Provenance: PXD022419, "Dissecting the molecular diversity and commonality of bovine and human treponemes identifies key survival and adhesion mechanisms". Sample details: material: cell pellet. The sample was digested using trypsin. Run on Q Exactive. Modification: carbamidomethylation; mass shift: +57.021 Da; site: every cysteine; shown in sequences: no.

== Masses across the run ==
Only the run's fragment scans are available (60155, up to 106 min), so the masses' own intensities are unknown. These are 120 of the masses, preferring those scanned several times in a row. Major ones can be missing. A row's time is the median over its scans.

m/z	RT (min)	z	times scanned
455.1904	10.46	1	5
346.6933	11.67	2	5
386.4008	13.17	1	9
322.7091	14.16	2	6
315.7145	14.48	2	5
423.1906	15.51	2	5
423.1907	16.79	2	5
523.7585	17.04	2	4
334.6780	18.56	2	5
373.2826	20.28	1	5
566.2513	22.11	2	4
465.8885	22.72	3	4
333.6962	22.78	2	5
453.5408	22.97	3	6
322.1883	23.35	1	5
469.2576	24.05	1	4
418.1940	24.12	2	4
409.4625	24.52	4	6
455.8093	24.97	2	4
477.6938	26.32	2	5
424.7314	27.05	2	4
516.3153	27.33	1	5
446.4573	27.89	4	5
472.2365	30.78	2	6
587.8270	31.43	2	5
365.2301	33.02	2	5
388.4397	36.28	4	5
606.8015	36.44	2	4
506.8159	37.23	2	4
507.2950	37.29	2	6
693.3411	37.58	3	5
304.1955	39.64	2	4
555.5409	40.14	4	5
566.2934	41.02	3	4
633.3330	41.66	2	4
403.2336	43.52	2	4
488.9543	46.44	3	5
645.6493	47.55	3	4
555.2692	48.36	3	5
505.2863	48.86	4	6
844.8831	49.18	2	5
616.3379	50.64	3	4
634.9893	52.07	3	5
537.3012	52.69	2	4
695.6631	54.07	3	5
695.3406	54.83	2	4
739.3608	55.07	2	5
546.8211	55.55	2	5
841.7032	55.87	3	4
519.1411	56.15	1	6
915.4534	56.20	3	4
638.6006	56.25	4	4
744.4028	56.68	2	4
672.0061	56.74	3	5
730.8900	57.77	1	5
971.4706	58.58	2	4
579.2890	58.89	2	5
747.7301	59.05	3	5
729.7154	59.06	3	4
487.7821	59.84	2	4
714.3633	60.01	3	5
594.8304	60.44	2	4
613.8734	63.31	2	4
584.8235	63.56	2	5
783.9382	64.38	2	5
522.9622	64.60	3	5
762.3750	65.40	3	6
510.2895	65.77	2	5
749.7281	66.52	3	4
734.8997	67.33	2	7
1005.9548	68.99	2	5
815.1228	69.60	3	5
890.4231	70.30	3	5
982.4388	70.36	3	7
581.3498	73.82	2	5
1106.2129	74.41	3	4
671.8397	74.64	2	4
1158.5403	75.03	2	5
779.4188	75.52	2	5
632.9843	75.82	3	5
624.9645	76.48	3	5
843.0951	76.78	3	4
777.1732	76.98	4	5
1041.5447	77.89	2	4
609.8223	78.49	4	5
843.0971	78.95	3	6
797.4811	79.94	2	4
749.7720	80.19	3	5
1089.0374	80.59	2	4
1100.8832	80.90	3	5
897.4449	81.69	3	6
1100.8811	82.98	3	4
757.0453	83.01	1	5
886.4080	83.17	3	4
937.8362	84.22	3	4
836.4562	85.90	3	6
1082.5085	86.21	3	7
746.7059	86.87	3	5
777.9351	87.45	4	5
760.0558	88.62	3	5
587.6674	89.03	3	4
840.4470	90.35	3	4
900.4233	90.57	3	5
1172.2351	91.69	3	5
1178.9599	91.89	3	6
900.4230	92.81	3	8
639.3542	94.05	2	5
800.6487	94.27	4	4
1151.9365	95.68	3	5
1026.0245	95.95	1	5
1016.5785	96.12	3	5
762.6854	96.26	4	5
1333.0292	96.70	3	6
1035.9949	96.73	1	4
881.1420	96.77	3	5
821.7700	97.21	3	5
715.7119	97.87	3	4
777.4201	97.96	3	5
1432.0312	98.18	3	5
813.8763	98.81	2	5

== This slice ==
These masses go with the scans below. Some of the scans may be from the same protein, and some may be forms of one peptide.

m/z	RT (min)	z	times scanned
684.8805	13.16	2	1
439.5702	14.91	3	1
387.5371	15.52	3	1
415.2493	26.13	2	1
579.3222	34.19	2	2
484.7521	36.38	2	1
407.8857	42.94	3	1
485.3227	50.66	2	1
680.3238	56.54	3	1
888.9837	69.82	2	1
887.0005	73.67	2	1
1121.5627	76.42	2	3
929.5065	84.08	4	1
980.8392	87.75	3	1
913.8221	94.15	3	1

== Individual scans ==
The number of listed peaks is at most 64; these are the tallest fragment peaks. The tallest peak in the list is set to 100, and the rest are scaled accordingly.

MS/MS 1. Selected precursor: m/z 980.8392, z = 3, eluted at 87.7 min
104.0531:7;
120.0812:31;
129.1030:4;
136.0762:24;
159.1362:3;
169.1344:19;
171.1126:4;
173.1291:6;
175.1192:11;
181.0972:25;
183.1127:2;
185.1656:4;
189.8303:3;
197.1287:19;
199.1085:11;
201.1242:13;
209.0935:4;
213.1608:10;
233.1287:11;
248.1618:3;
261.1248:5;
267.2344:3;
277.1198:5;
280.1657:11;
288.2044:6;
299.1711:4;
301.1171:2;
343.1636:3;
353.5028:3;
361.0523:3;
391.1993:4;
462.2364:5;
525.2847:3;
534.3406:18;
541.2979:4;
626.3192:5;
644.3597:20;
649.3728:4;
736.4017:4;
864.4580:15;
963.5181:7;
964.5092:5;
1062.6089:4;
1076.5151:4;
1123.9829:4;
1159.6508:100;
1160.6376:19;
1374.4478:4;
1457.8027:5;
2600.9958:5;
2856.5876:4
Candidate: LVIDNVMMEYFEPTVPVVQSDVFIR (90%)
Source protein: RND family transporter (FUT82_07075, A0A0B7GWM8, Treponema phagedenis)
Fragment matches: 104.0531 -> Imm-M | 120.0812 -> Imm-F | 136.0762 -> Imm-Y | 169.1344 -> int(VP-CO) | 171.1126 -> int(PT-CO) | 173.1291 -> int(TV-CO) | 175.1192 -> y1 | 181.0972 -> int(PT-H2O) | 183.1127 -> int(TV-H2O) | 185.1656 -> a2 | 197.1287 -> int(VP) | 199.1085 -> int(PT) | 201.1242 -> int(TV) | 213.1608 -> b2 | 277.1198 -> int(FE) | 288.2044 -> y2 | 343.1636 -> int(IDN) | 534.3406 -> y4 | 626.3192 -> int(PVVQSD) | 649.3728 -> y5 | 736.4017 -> y6 | 864.4580 -> y7 | 963.5181 -> y8 | 1062.6089 -> y9 | 1159.6508 -> y10

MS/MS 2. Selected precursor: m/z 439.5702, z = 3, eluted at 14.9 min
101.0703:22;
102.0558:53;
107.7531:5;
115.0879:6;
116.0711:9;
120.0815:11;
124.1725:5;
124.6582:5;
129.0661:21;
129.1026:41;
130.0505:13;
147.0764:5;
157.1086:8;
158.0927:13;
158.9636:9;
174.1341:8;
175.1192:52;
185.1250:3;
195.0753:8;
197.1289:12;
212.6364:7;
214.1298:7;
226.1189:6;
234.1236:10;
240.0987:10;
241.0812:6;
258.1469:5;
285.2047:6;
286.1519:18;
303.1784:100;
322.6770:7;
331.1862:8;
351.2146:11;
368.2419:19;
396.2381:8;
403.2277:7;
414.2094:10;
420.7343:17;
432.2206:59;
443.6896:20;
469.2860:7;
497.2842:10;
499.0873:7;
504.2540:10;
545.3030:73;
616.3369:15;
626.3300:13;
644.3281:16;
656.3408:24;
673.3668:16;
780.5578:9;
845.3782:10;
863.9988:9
Candidate: RKTEEQLEQR (99%)
Source protein: RND family transporter (FUT82_07075, A0A0B7GWM8, Treponema phagedenis)
Fragment matches: 101.0703 -> Imm-Q | 102.0558 -> Imm-E | 157.1086 -> y1-H2O | 158.0927 -> y1-NH3 | 175.1192 -> y1 | 258.1469 -> b4^2+ | 285.2047 -> b2 | 286.1519 -> y2-NH3 | 303.1784 -> y2 | 322.6770 -> b5^2+ | 368.2419 -> b3-H2O | 414.2094 -> y3-H2O | 432.2206 -> y3 | 497.2842 -> b4-H2O | 545.3030 -> y4 | 626.3300 -> b5-H2O | 644.3281 -> b5 | 656.3408 -> y5-NH3 | 673.3668 -> y5

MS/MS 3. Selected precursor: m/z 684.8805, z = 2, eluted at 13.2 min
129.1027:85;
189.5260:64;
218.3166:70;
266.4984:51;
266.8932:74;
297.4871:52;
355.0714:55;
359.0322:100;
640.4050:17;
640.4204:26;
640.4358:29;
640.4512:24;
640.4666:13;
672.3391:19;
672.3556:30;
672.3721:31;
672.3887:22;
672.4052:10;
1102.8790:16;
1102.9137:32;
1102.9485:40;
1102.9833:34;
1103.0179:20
Candidate: none found

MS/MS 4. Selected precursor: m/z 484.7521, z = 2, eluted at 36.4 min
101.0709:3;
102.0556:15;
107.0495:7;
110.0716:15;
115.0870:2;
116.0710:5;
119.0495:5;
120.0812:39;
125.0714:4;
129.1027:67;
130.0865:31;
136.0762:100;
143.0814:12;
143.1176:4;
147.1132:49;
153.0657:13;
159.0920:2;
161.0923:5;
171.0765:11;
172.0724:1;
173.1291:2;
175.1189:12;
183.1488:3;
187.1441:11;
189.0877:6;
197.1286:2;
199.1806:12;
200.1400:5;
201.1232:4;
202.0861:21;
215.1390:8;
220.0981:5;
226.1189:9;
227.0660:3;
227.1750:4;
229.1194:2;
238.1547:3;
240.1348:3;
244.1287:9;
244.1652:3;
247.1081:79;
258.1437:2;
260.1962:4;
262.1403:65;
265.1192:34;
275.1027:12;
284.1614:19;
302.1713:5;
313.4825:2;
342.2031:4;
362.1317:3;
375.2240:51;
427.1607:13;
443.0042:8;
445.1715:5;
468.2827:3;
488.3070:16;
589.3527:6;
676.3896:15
Candidate: EYSTILDK (99%)
Source protein: RND family transporter (FUT82_07075, A0A0B7GWM8, Treponema phagedenis)
Fragment matches: 102.0556 -> a1 | 129.1027 -> y1-H2O | 130.0865 -> y1-NH3 | 136.0762 -> Imm-Y | 147.1132 -> y1 | 161.0923 -> int(ST-CO) | 171.0765 -> int(ST-H2O) | 187.1441 -> int(TI-CO) | 189.0877 -> int(ST) | 197.1286 -> int(TI-H2O) | 199.1806 -> int(IL-CO) | 201.1232 -> int(LD-CO) | 215.1390 -> int(TI) | 227.1750 -> int(IL) | 229.1194 -> int(LD) | 244.1287 -> y2-H2O | 262.1403 -> y2 | 265.1192 -> a2 | 275.1027 -> b2-H2O | 284.1614 -> int(STI-H2O) | 302.1713 -> int(STI) | 342.2031 -> int(ILD) | 362.1317 -> b3-H2O | 375.2240 -> y3 | 488.3070 -> y4 | 589.3527 -> y5 | 676.3896 -> y6

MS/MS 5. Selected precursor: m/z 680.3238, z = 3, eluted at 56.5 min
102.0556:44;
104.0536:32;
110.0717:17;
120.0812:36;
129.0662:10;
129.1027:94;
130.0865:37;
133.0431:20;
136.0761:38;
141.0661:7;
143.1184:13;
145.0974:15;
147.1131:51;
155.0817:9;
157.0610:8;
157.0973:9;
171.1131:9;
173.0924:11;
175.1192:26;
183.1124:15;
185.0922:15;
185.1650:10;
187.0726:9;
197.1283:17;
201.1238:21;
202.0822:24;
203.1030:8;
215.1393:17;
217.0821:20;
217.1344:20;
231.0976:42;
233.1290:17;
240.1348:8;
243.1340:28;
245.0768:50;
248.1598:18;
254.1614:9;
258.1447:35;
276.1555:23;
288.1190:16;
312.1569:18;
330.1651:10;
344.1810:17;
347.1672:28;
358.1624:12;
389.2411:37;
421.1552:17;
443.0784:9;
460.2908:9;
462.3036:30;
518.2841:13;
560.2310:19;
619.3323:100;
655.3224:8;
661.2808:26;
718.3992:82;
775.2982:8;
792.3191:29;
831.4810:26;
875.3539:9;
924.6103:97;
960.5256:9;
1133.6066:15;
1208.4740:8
Candidate: NSDKDTMTADELVTELEK (99%)
Source protein: RND family transporter (FUT82_07075, A0A0B7GWM8, Treponema phagedenis)
Fragment matches: 102.0556 -> Imm-E | 104.0536 -> Imm-M | 129.1027 -> y1-H2O | 130.0865 -> y1-NH3 | 147.1131 -> y1 | 202.0822 -> b2 | 258.1447 -> y2-H2O | 276.1555 -> y2 | 288.1190 -> int(TAD) | 312.1569 -> int(VTE-H2O) | 330.1651 -> int(VTE) | 344.1810 -> int(TEL) | 358.1624 -> int(DEL) | 389.2411 -> y3 | 518.2841 -> y4 | 560.2310 -> b5 | 619.3323 -> y5 | 661.2808 -> b6 | 718.3992 -> y6 | 775.2982 -> b7-NH3 | 792.3191 -> b7 | 831.4810 -> y7 | 875.3539 -> b8-H2O | 960.5256 -> y8 | 1208.4740 -> b11

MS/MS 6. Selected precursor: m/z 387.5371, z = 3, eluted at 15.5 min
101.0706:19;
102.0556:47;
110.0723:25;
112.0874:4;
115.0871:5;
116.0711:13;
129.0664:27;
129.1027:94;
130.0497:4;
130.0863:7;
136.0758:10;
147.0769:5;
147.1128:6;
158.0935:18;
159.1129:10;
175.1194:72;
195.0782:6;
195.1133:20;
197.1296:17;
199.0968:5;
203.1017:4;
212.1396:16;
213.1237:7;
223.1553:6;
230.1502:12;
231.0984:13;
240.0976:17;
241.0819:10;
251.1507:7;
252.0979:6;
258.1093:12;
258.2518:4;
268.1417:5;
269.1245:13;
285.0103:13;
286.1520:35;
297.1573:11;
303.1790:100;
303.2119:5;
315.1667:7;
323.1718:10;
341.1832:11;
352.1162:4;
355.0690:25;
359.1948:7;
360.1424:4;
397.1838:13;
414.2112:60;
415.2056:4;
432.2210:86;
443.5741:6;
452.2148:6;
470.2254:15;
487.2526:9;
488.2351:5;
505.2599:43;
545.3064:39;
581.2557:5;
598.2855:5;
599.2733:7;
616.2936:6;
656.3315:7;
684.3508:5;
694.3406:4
Against scan 2, the neutral mass is about 156.10 Da lighter. The peaks in common include scan 2's y1, y2, y3 and y4. Moved by the same mass: scan 2's b5 to 488.2351 (b4 here).
Candidate: KTEEQLEQR (99%)
Source protein: RND family transporter (FUT82_07075, A0A0B7GWM8, Treponema phagedenis)
Fragment matches: 101.0706 -> Imm-Q | 102.0556 -> Imm-E | 112.0874 -> Imm-R-NH3 | 158.0935 -> y1-NH3 | 175.1194 -> y1 | 203.1017 -> int(TE-CO) | 212.1396 -> b2-H2O | 213.1237 -> b2-NH3 | 230.1502 -> b2 | 231.0984 -> int(TE) | 240.0976 -> int(EQ-H2O) | 258.1093 -> int(EQ) | 268.1417 -> y6^3+ | 286.1520 -> y2-NH3 | 303.1790 -> y2 | 341.1832 -> b3-H2O | 359.1948 -> b3 | 360.1424 -> int(TEE) | 414.2112 -> y3-H2O | 432.2210 -> y3 | 470.2254 -> b4-H2O | 488.2351 -> b4 | 545.3064 -> y4 | 598.2855 -> b5-H2O | 599.2733 -> b5-NH3 | 616.2936 -> b5 | 656.3315 -> y5-NH3

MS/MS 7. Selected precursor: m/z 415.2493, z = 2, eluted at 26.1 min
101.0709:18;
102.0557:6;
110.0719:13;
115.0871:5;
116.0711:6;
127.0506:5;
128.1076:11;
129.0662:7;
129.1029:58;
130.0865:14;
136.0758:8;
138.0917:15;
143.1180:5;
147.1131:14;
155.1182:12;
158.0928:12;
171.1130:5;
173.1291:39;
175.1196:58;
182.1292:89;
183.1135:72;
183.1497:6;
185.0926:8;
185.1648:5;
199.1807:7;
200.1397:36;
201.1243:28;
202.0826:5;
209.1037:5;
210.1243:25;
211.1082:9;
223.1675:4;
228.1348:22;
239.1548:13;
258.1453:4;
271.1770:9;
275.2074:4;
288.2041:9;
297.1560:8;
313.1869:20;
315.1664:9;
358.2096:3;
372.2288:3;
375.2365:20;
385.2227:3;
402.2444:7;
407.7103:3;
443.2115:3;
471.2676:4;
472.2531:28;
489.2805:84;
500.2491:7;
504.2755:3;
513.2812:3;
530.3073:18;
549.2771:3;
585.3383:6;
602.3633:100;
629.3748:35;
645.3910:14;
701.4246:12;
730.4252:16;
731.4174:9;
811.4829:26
Candidate: QVINSIR (99%)
Source protein: RND family transporter (FUT82_07075, A0A0B7GWM8, Treponema phagedenis)
Fragment matches: 101.0709 -> a1 | 158.0928 -> y1-NH3 | 173.1291 -> int(SI-CO) | 175.1196 -> y1 | 183.1135 -> int(SI-H2O) | 200.1397 -> a2 | 201.1243 -> int(SI) | 202.0826 -> int(NS) | 210.1243 -> b2-H2O | 211.1082 -> b2-NH3 | 228.1348 -> b2 | 271.1770 -> y2-NH3 | 288.2041 -> y2 | 297.1560 -> int(INS-H2O) | 315.1664 -> int(INS) | 358.2096 -> y3-NH3 | 375.2365 -> y3 | 471.2676 -> y4-H2O | 472.2531 -> y4-NH3 | 489.2805 -> y4 | 585.3383 -> y5-NH3 | 602.3633 -> y5

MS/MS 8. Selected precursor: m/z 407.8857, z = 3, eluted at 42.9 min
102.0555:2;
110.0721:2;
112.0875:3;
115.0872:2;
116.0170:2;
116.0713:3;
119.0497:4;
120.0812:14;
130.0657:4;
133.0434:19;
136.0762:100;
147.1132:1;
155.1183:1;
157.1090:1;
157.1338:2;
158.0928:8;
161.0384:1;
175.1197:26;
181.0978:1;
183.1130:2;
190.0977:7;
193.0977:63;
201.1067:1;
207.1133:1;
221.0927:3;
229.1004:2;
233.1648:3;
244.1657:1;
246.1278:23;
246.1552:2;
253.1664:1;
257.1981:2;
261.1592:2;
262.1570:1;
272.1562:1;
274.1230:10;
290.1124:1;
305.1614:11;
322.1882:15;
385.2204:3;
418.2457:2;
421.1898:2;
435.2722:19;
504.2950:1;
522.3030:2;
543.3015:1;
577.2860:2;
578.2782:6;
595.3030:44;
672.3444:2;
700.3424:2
Candidate: LRDWELYAR (95%)
Source protein: RND family transporter (FUT82_07075, A0A0B7GWM8, Treponema phagedenis)
Fragment matches: 102.0555 -> Imm-E | 112.0875 -> Imm-R-NH3 | 136.0762 -> Imm-Y | 157.1090 -> y1-H2O | 158.0928 -> y1-NH3 | 175.1197 -> y1 | 246.1552 -> y2 | 253.1664 -> b2-NH3 | 385.2204 -> b3 | 504.2950 -> y4-H2O | 522.3030 -> y4 | 672.3444 -> a5 | 700.3424 -> b5

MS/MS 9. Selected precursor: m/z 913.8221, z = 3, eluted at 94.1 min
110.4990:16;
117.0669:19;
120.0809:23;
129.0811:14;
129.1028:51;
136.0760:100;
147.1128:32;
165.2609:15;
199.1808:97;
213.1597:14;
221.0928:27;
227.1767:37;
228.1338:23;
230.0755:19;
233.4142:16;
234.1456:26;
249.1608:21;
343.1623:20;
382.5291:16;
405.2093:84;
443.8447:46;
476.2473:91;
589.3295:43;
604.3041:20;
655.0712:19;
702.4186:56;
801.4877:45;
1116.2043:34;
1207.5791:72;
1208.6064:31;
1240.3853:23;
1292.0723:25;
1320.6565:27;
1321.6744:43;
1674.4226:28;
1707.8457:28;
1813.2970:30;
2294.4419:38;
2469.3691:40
Candidate: YGVSTEKELEAIINDYLVLLAGNSK (90%)
Source protein: RND family transporter (FUT82_07075, A0A0B7GWM8, Treponema phagedenis)
Fragment matches: 129.1028 -> y1-H2O | 136.0760 -> Imm-Y | 147.1128 -> y1 | 199.1808 -> int(II-CO) | 213.1597 -> int(LV) | 221.0928 -> b2 | 227.1767 -> int(II) | 228.1338 -> int(IN) | 230.0755 -> int(ND) | 234.1456 -> y2 | 343.1623 -> int(IND) | 405.2093 -> y4 | 476.2473 -> y5 | 589.3295 -> y6 | 604.3041 -> b11^2+ | 702.4186 -> y7 | 801.4877 -> y8 | 1207.5791 -> b11 | 1320.6565 -> b12

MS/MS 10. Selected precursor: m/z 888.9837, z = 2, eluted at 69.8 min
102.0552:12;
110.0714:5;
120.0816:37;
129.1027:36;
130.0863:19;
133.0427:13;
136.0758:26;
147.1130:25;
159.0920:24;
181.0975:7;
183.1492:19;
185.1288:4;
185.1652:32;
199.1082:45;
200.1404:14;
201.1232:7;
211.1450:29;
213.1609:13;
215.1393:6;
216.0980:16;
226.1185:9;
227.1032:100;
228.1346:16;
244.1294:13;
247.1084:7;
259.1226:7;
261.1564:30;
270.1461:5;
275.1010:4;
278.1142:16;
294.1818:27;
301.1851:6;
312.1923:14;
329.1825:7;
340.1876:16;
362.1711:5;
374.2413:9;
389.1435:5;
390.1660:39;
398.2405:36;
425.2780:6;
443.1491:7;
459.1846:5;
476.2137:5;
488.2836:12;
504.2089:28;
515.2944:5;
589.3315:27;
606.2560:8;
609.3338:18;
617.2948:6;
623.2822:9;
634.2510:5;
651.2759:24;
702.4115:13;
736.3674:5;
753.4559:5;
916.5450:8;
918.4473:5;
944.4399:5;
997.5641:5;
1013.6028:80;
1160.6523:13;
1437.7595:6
Candidate: IPEYNFPTLLTNLNK (99%)
Source protein: RND family transporter (FUT82_07075, A0A0B7GWM8, Treponema phagedenis)
Fragment matches: 102.0552 -> Imm-E | 120.0816 -> Imm-F | 129.1027 -> y1-H2O | 130.0863 -> y1-NH3 | 136.0758 -> Imm-Y | 147.1130 -> y1 | 183.1492 -> a2 | 211.1450 -> b2 | 244.1294 -> y2-NH3 | 261.1564 -> y2 | 312.1923 -> a3 | 329.1825 -> int(LTN) | 340.1876 -> b3 | 374.2413 -> y3 | 390.1660 -> int(PEY) | 425.2780 -> int(PTLL) | 488.2836 -> y4 | 504.2089 -> int(PEYN) | 589.3315 -> y5 | 617.2948 -> b5 | 651.2759 -> int(PEYNF) | 702.4115 -> y6 | 916.5450 -> y8 | 1013.6028 -> y9 | 1437.7595 -> y12

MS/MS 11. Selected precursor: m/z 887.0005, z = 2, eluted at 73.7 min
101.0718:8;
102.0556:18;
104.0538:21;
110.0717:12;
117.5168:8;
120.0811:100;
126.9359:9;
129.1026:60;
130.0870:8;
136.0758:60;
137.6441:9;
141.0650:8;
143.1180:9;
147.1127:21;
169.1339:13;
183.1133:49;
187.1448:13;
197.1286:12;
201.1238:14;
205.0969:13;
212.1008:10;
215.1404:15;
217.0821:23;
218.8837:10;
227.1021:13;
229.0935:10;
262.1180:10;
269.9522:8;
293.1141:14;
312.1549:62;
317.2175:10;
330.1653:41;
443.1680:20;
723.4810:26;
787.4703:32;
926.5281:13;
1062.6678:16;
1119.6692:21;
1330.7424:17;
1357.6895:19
Candidate: ISEIFGPELPIM(ox)IGIK (90%)
Source protein: RND family transporter (FUT82_07075, A0A0B7GWM8, Treponema phagedenis)
Fragment matches: 102.0556 -> Imm-E | 104.0538 -> Imm-M | 120.0811 -> Imm-F | 129.1026 -> y1-H2O | 130.0870 -> y1-NH3 | 147.1127 -> y1 | 183.1133 -> b2-H2O | 201.1238 -> b2 | 205.0969 -> int(FG) | 217.0821 -> int(SE) | 227.1021 -> int(PE) | 312.1549 -> b3-H2O | 317.2175 -> y3 | 330.1653 -> b3 | 787.4703 -> y7 | 1119.6692 -> y11-CH4SO | 1330.7424 -> y12

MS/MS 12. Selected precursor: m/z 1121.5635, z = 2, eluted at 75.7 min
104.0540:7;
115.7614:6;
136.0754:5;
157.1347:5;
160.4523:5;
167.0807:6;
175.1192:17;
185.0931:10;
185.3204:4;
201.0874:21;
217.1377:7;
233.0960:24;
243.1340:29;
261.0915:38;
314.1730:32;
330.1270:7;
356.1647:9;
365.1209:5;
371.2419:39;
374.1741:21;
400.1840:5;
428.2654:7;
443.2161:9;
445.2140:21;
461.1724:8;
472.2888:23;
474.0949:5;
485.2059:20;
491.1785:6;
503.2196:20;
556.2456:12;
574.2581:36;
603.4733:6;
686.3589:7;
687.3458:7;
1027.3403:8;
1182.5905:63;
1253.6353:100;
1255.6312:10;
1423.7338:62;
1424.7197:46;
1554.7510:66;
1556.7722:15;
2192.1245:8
Candidate: no confident match
Seems to contain ions of: EMIEAIMGIAGNYNYVTPVR (2+), giving 175.1192 -> y1 | 261.0915 -> b2 | 371.2419 -> y3 | 374.1741 -> b3 | 472.2888 -> y4 | 503.2196 -> b4 | 574.2581 -> b5 | 1182.5905 -> y10 | 1253.6353 -> y11 | 1423.7338 -> y13

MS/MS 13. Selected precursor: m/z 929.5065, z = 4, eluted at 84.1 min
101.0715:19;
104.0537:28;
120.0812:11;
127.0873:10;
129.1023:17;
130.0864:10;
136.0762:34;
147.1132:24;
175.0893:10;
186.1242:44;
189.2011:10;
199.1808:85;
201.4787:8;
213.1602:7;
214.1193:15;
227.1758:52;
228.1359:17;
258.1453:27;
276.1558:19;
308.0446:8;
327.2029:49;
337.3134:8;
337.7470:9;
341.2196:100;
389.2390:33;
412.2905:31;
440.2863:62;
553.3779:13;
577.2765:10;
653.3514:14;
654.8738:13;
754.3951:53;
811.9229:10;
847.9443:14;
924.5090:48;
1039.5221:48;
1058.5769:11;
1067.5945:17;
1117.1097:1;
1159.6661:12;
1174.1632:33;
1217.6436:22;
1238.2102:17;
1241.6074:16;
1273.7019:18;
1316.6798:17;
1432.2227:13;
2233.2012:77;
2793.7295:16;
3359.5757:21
Candidate: LLNVLISTPDKDETILRPDVLQAMDGLTTYLEK (90%)
Source protein: RND family transporter (FUT82_07075, A0A0B7GWM8, Treponema phagedenis)
Fragment matches: 101.0715 -> Imm-Q | 104.0537 -> Imm-M | 129.1023 -> y1-H2O | 130.0864 -> y1-NH3 | 136.0762 -> Imm-Y | 147.1132 -> y1 | 186.1242 -> int(NV-CO) | 199.1808 -> a2 | 213.1602 -> int(VL) | 214.1193 -> int(NV) | 227.1758 -> b2 | 228.1359 -> int(LN) | 258.1453 -> y2-H2O | 276.1558 -> y2 | 327.2029 -> int(LNV) | 341.2196 -> b3 | 389.2390 -> y3 | 412.2905 -> a4 | 440.2863 -> b4 | 553.3779 -> b5 | 577.2765 -> y10-NH3^2+ | 653.3514 -> y5 | 754.3951 -> y6 | 924.5090 -> y8 | 1039.5221 -> y9 | 1058.5769 -> b19-H2O^2+ | 1067.5945 -> b19^2+ | 1117.1097 -> b20^2+ | 1241.6074 -> y11 | 1316.6798 -> y23-NH3^2+

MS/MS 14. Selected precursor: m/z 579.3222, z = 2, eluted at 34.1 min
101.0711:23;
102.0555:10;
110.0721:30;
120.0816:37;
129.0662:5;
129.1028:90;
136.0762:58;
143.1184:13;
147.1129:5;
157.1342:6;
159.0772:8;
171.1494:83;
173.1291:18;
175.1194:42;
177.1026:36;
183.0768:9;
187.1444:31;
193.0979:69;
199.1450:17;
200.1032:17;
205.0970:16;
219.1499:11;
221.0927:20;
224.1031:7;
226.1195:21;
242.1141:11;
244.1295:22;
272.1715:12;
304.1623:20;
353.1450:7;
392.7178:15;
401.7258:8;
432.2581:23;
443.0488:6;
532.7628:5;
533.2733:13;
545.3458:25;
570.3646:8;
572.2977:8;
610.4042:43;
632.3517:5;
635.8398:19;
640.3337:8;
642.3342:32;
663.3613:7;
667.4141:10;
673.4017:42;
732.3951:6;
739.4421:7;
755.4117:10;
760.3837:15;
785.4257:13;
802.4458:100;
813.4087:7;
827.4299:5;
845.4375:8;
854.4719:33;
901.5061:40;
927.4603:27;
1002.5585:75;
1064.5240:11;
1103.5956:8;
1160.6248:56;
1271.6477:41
Candidate: GFVDEPIKPR (85%) / another sequence or form (15%)
Source protein: RND family transporter (FUT82_07075, A0A0B7GWM8, Treponema phagedenis)
Fragment matches: 102.0555 -> Imm-E | 120.0816 -> Imm-F | 175.1194 -> y1 | 177.1026 -> a2 | 205.0970 -> b2 | 272.1715 -> y2 | 304.1623 -> b3 | 610.4042 -> y5 | 739.4421 -> y6 | 854.4719 -> y7

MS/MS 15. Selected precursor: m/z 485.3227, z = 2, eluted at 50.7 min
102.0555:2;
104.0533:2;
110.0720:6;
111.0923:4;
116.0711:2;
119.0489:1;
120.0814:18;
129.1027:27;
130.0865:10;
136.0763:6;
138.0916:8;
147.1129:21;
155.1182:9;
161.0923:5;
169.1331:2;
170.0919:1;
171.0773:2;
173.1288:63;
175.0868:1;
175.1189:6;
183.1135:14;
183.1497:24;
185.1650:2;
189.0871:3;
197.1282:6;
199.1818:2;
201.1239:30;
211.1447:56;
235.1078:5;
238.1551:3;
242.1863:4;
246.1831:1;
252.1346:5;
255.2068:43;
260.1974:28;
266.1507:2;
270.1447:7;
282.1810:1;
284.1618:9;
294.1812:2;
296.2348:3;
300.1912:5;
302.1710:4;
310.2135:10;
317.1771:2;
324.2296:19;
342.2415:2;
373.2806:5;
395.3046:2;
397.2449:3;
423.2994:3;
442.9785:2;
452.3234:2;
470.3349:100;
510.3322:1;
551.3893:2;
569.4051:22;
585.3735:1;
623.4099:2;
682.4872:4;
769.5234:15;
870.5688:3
Candidate: VTSIVPLIK (99%)
Source protein: RND family transporter (FUT82_07075, A0A0B7GWM8, Treponema phagedenis)
Fragment matches: 129.1027 -> y1-H2O | 130.0865 -> y1-NH3 | 147.1129 -> y1 | 161.0923 -> int(TS-CO) | 169.1331 -> int(VP-CO) | 171.0773 -> int(TS-H2O) | 173.1288 -> a2 | 183.1135 -> b2-H2O | 183.1497 -> int(PL-CO) | 189.0871 -> int(TS) | 197.1282 -> int(VP) | 201.1239 -> b2 | 211.1447 -> int(PL) | 242.1863 -> y2-H2O | 260.1974 -> y2 | 270.1447 -> b3-H2O | 282.1810 -> int(SIV-H2O) | 284.1618 -> int(TSI-H2O) | 300.1912 -> int(SIV) | 302.1710 -> int(TSI) | 310.2135 -> int(IVP) | 324.2296 -> int(PLI) | 373.2806 -> y3 | 397.2449 -> int(SIVP) | 423.2994 -> int(IVPL) | 452.3234 -> y4-H2O | 470.3349 -> y4 | 569.4051 -> y5 | 682.4872 -> y6 | 769.5234 -> y7 | 870.5688 -> y8

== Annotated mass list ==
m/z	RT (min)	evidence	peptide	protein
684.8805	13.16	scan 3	unknown	-
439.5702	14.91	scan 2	RKTEEQLEQR	RND family transporter (A0A0B7GWM8)
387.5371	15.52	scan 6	KTEEQLEQR	RND family transporter (A0A0B7GWM8)
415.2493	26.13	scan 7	QVINSIR	RND family transporter (A0A0B7GWM8)
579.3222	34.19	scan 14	GFVDEPIKPR	RND family transporter (A0A0B7GWM8)
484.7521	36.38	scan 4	EYSTILDK	RND family transporter (A0A0B7GWM8)
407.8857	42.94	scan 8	LRDWELYAR	RND family transporter (A0A0B7GWM8)
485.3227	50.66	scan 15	VTSIVPLIK	RND family transporter (A0A0B7GWM8)
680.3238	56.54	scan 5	NSDKDTMTADELVTELEK	RND family transporter (A0A0B7GWM8)
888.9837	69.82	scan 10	IPEYNFPTLLTNLNK	RND family transporter (A0A0B7GWM8)
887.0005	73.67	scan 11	ISEIFGPELPIM(ox)IGIK	RND family transporter (A0A0B7GWM8)
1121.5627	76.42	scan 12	unknown	-
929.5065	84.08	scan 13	LLNVLISTPDKDETILRPDVLQAMDGLTTYLEK	RND family transporter (A0A0B7GWM8)
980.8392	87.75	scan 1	LVIDNVMMEYFEPTVPVVQSDVFIR	RND family transporter (A0A0B7GWM8)
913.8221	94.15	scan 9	YGVSTEKELEAIINDYLVLLAGNSK	RND family transporter (A0A0B7GWM8)

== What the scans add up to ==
- Scans 1, 2, 4, 5, 6, 7, 8, 9, 10, 11, 13, 14 and 15: 13 peptides of RND family transporter (FUT82_07075, A0A0B7GWM8, Treponema phagedenis). These scans cover residues 71-86, 88-95, 161-169, 332-338, 410-419, 459-483, 491-523, 531-539, 602-616, 620-637 and 656-690 of its 934 residues.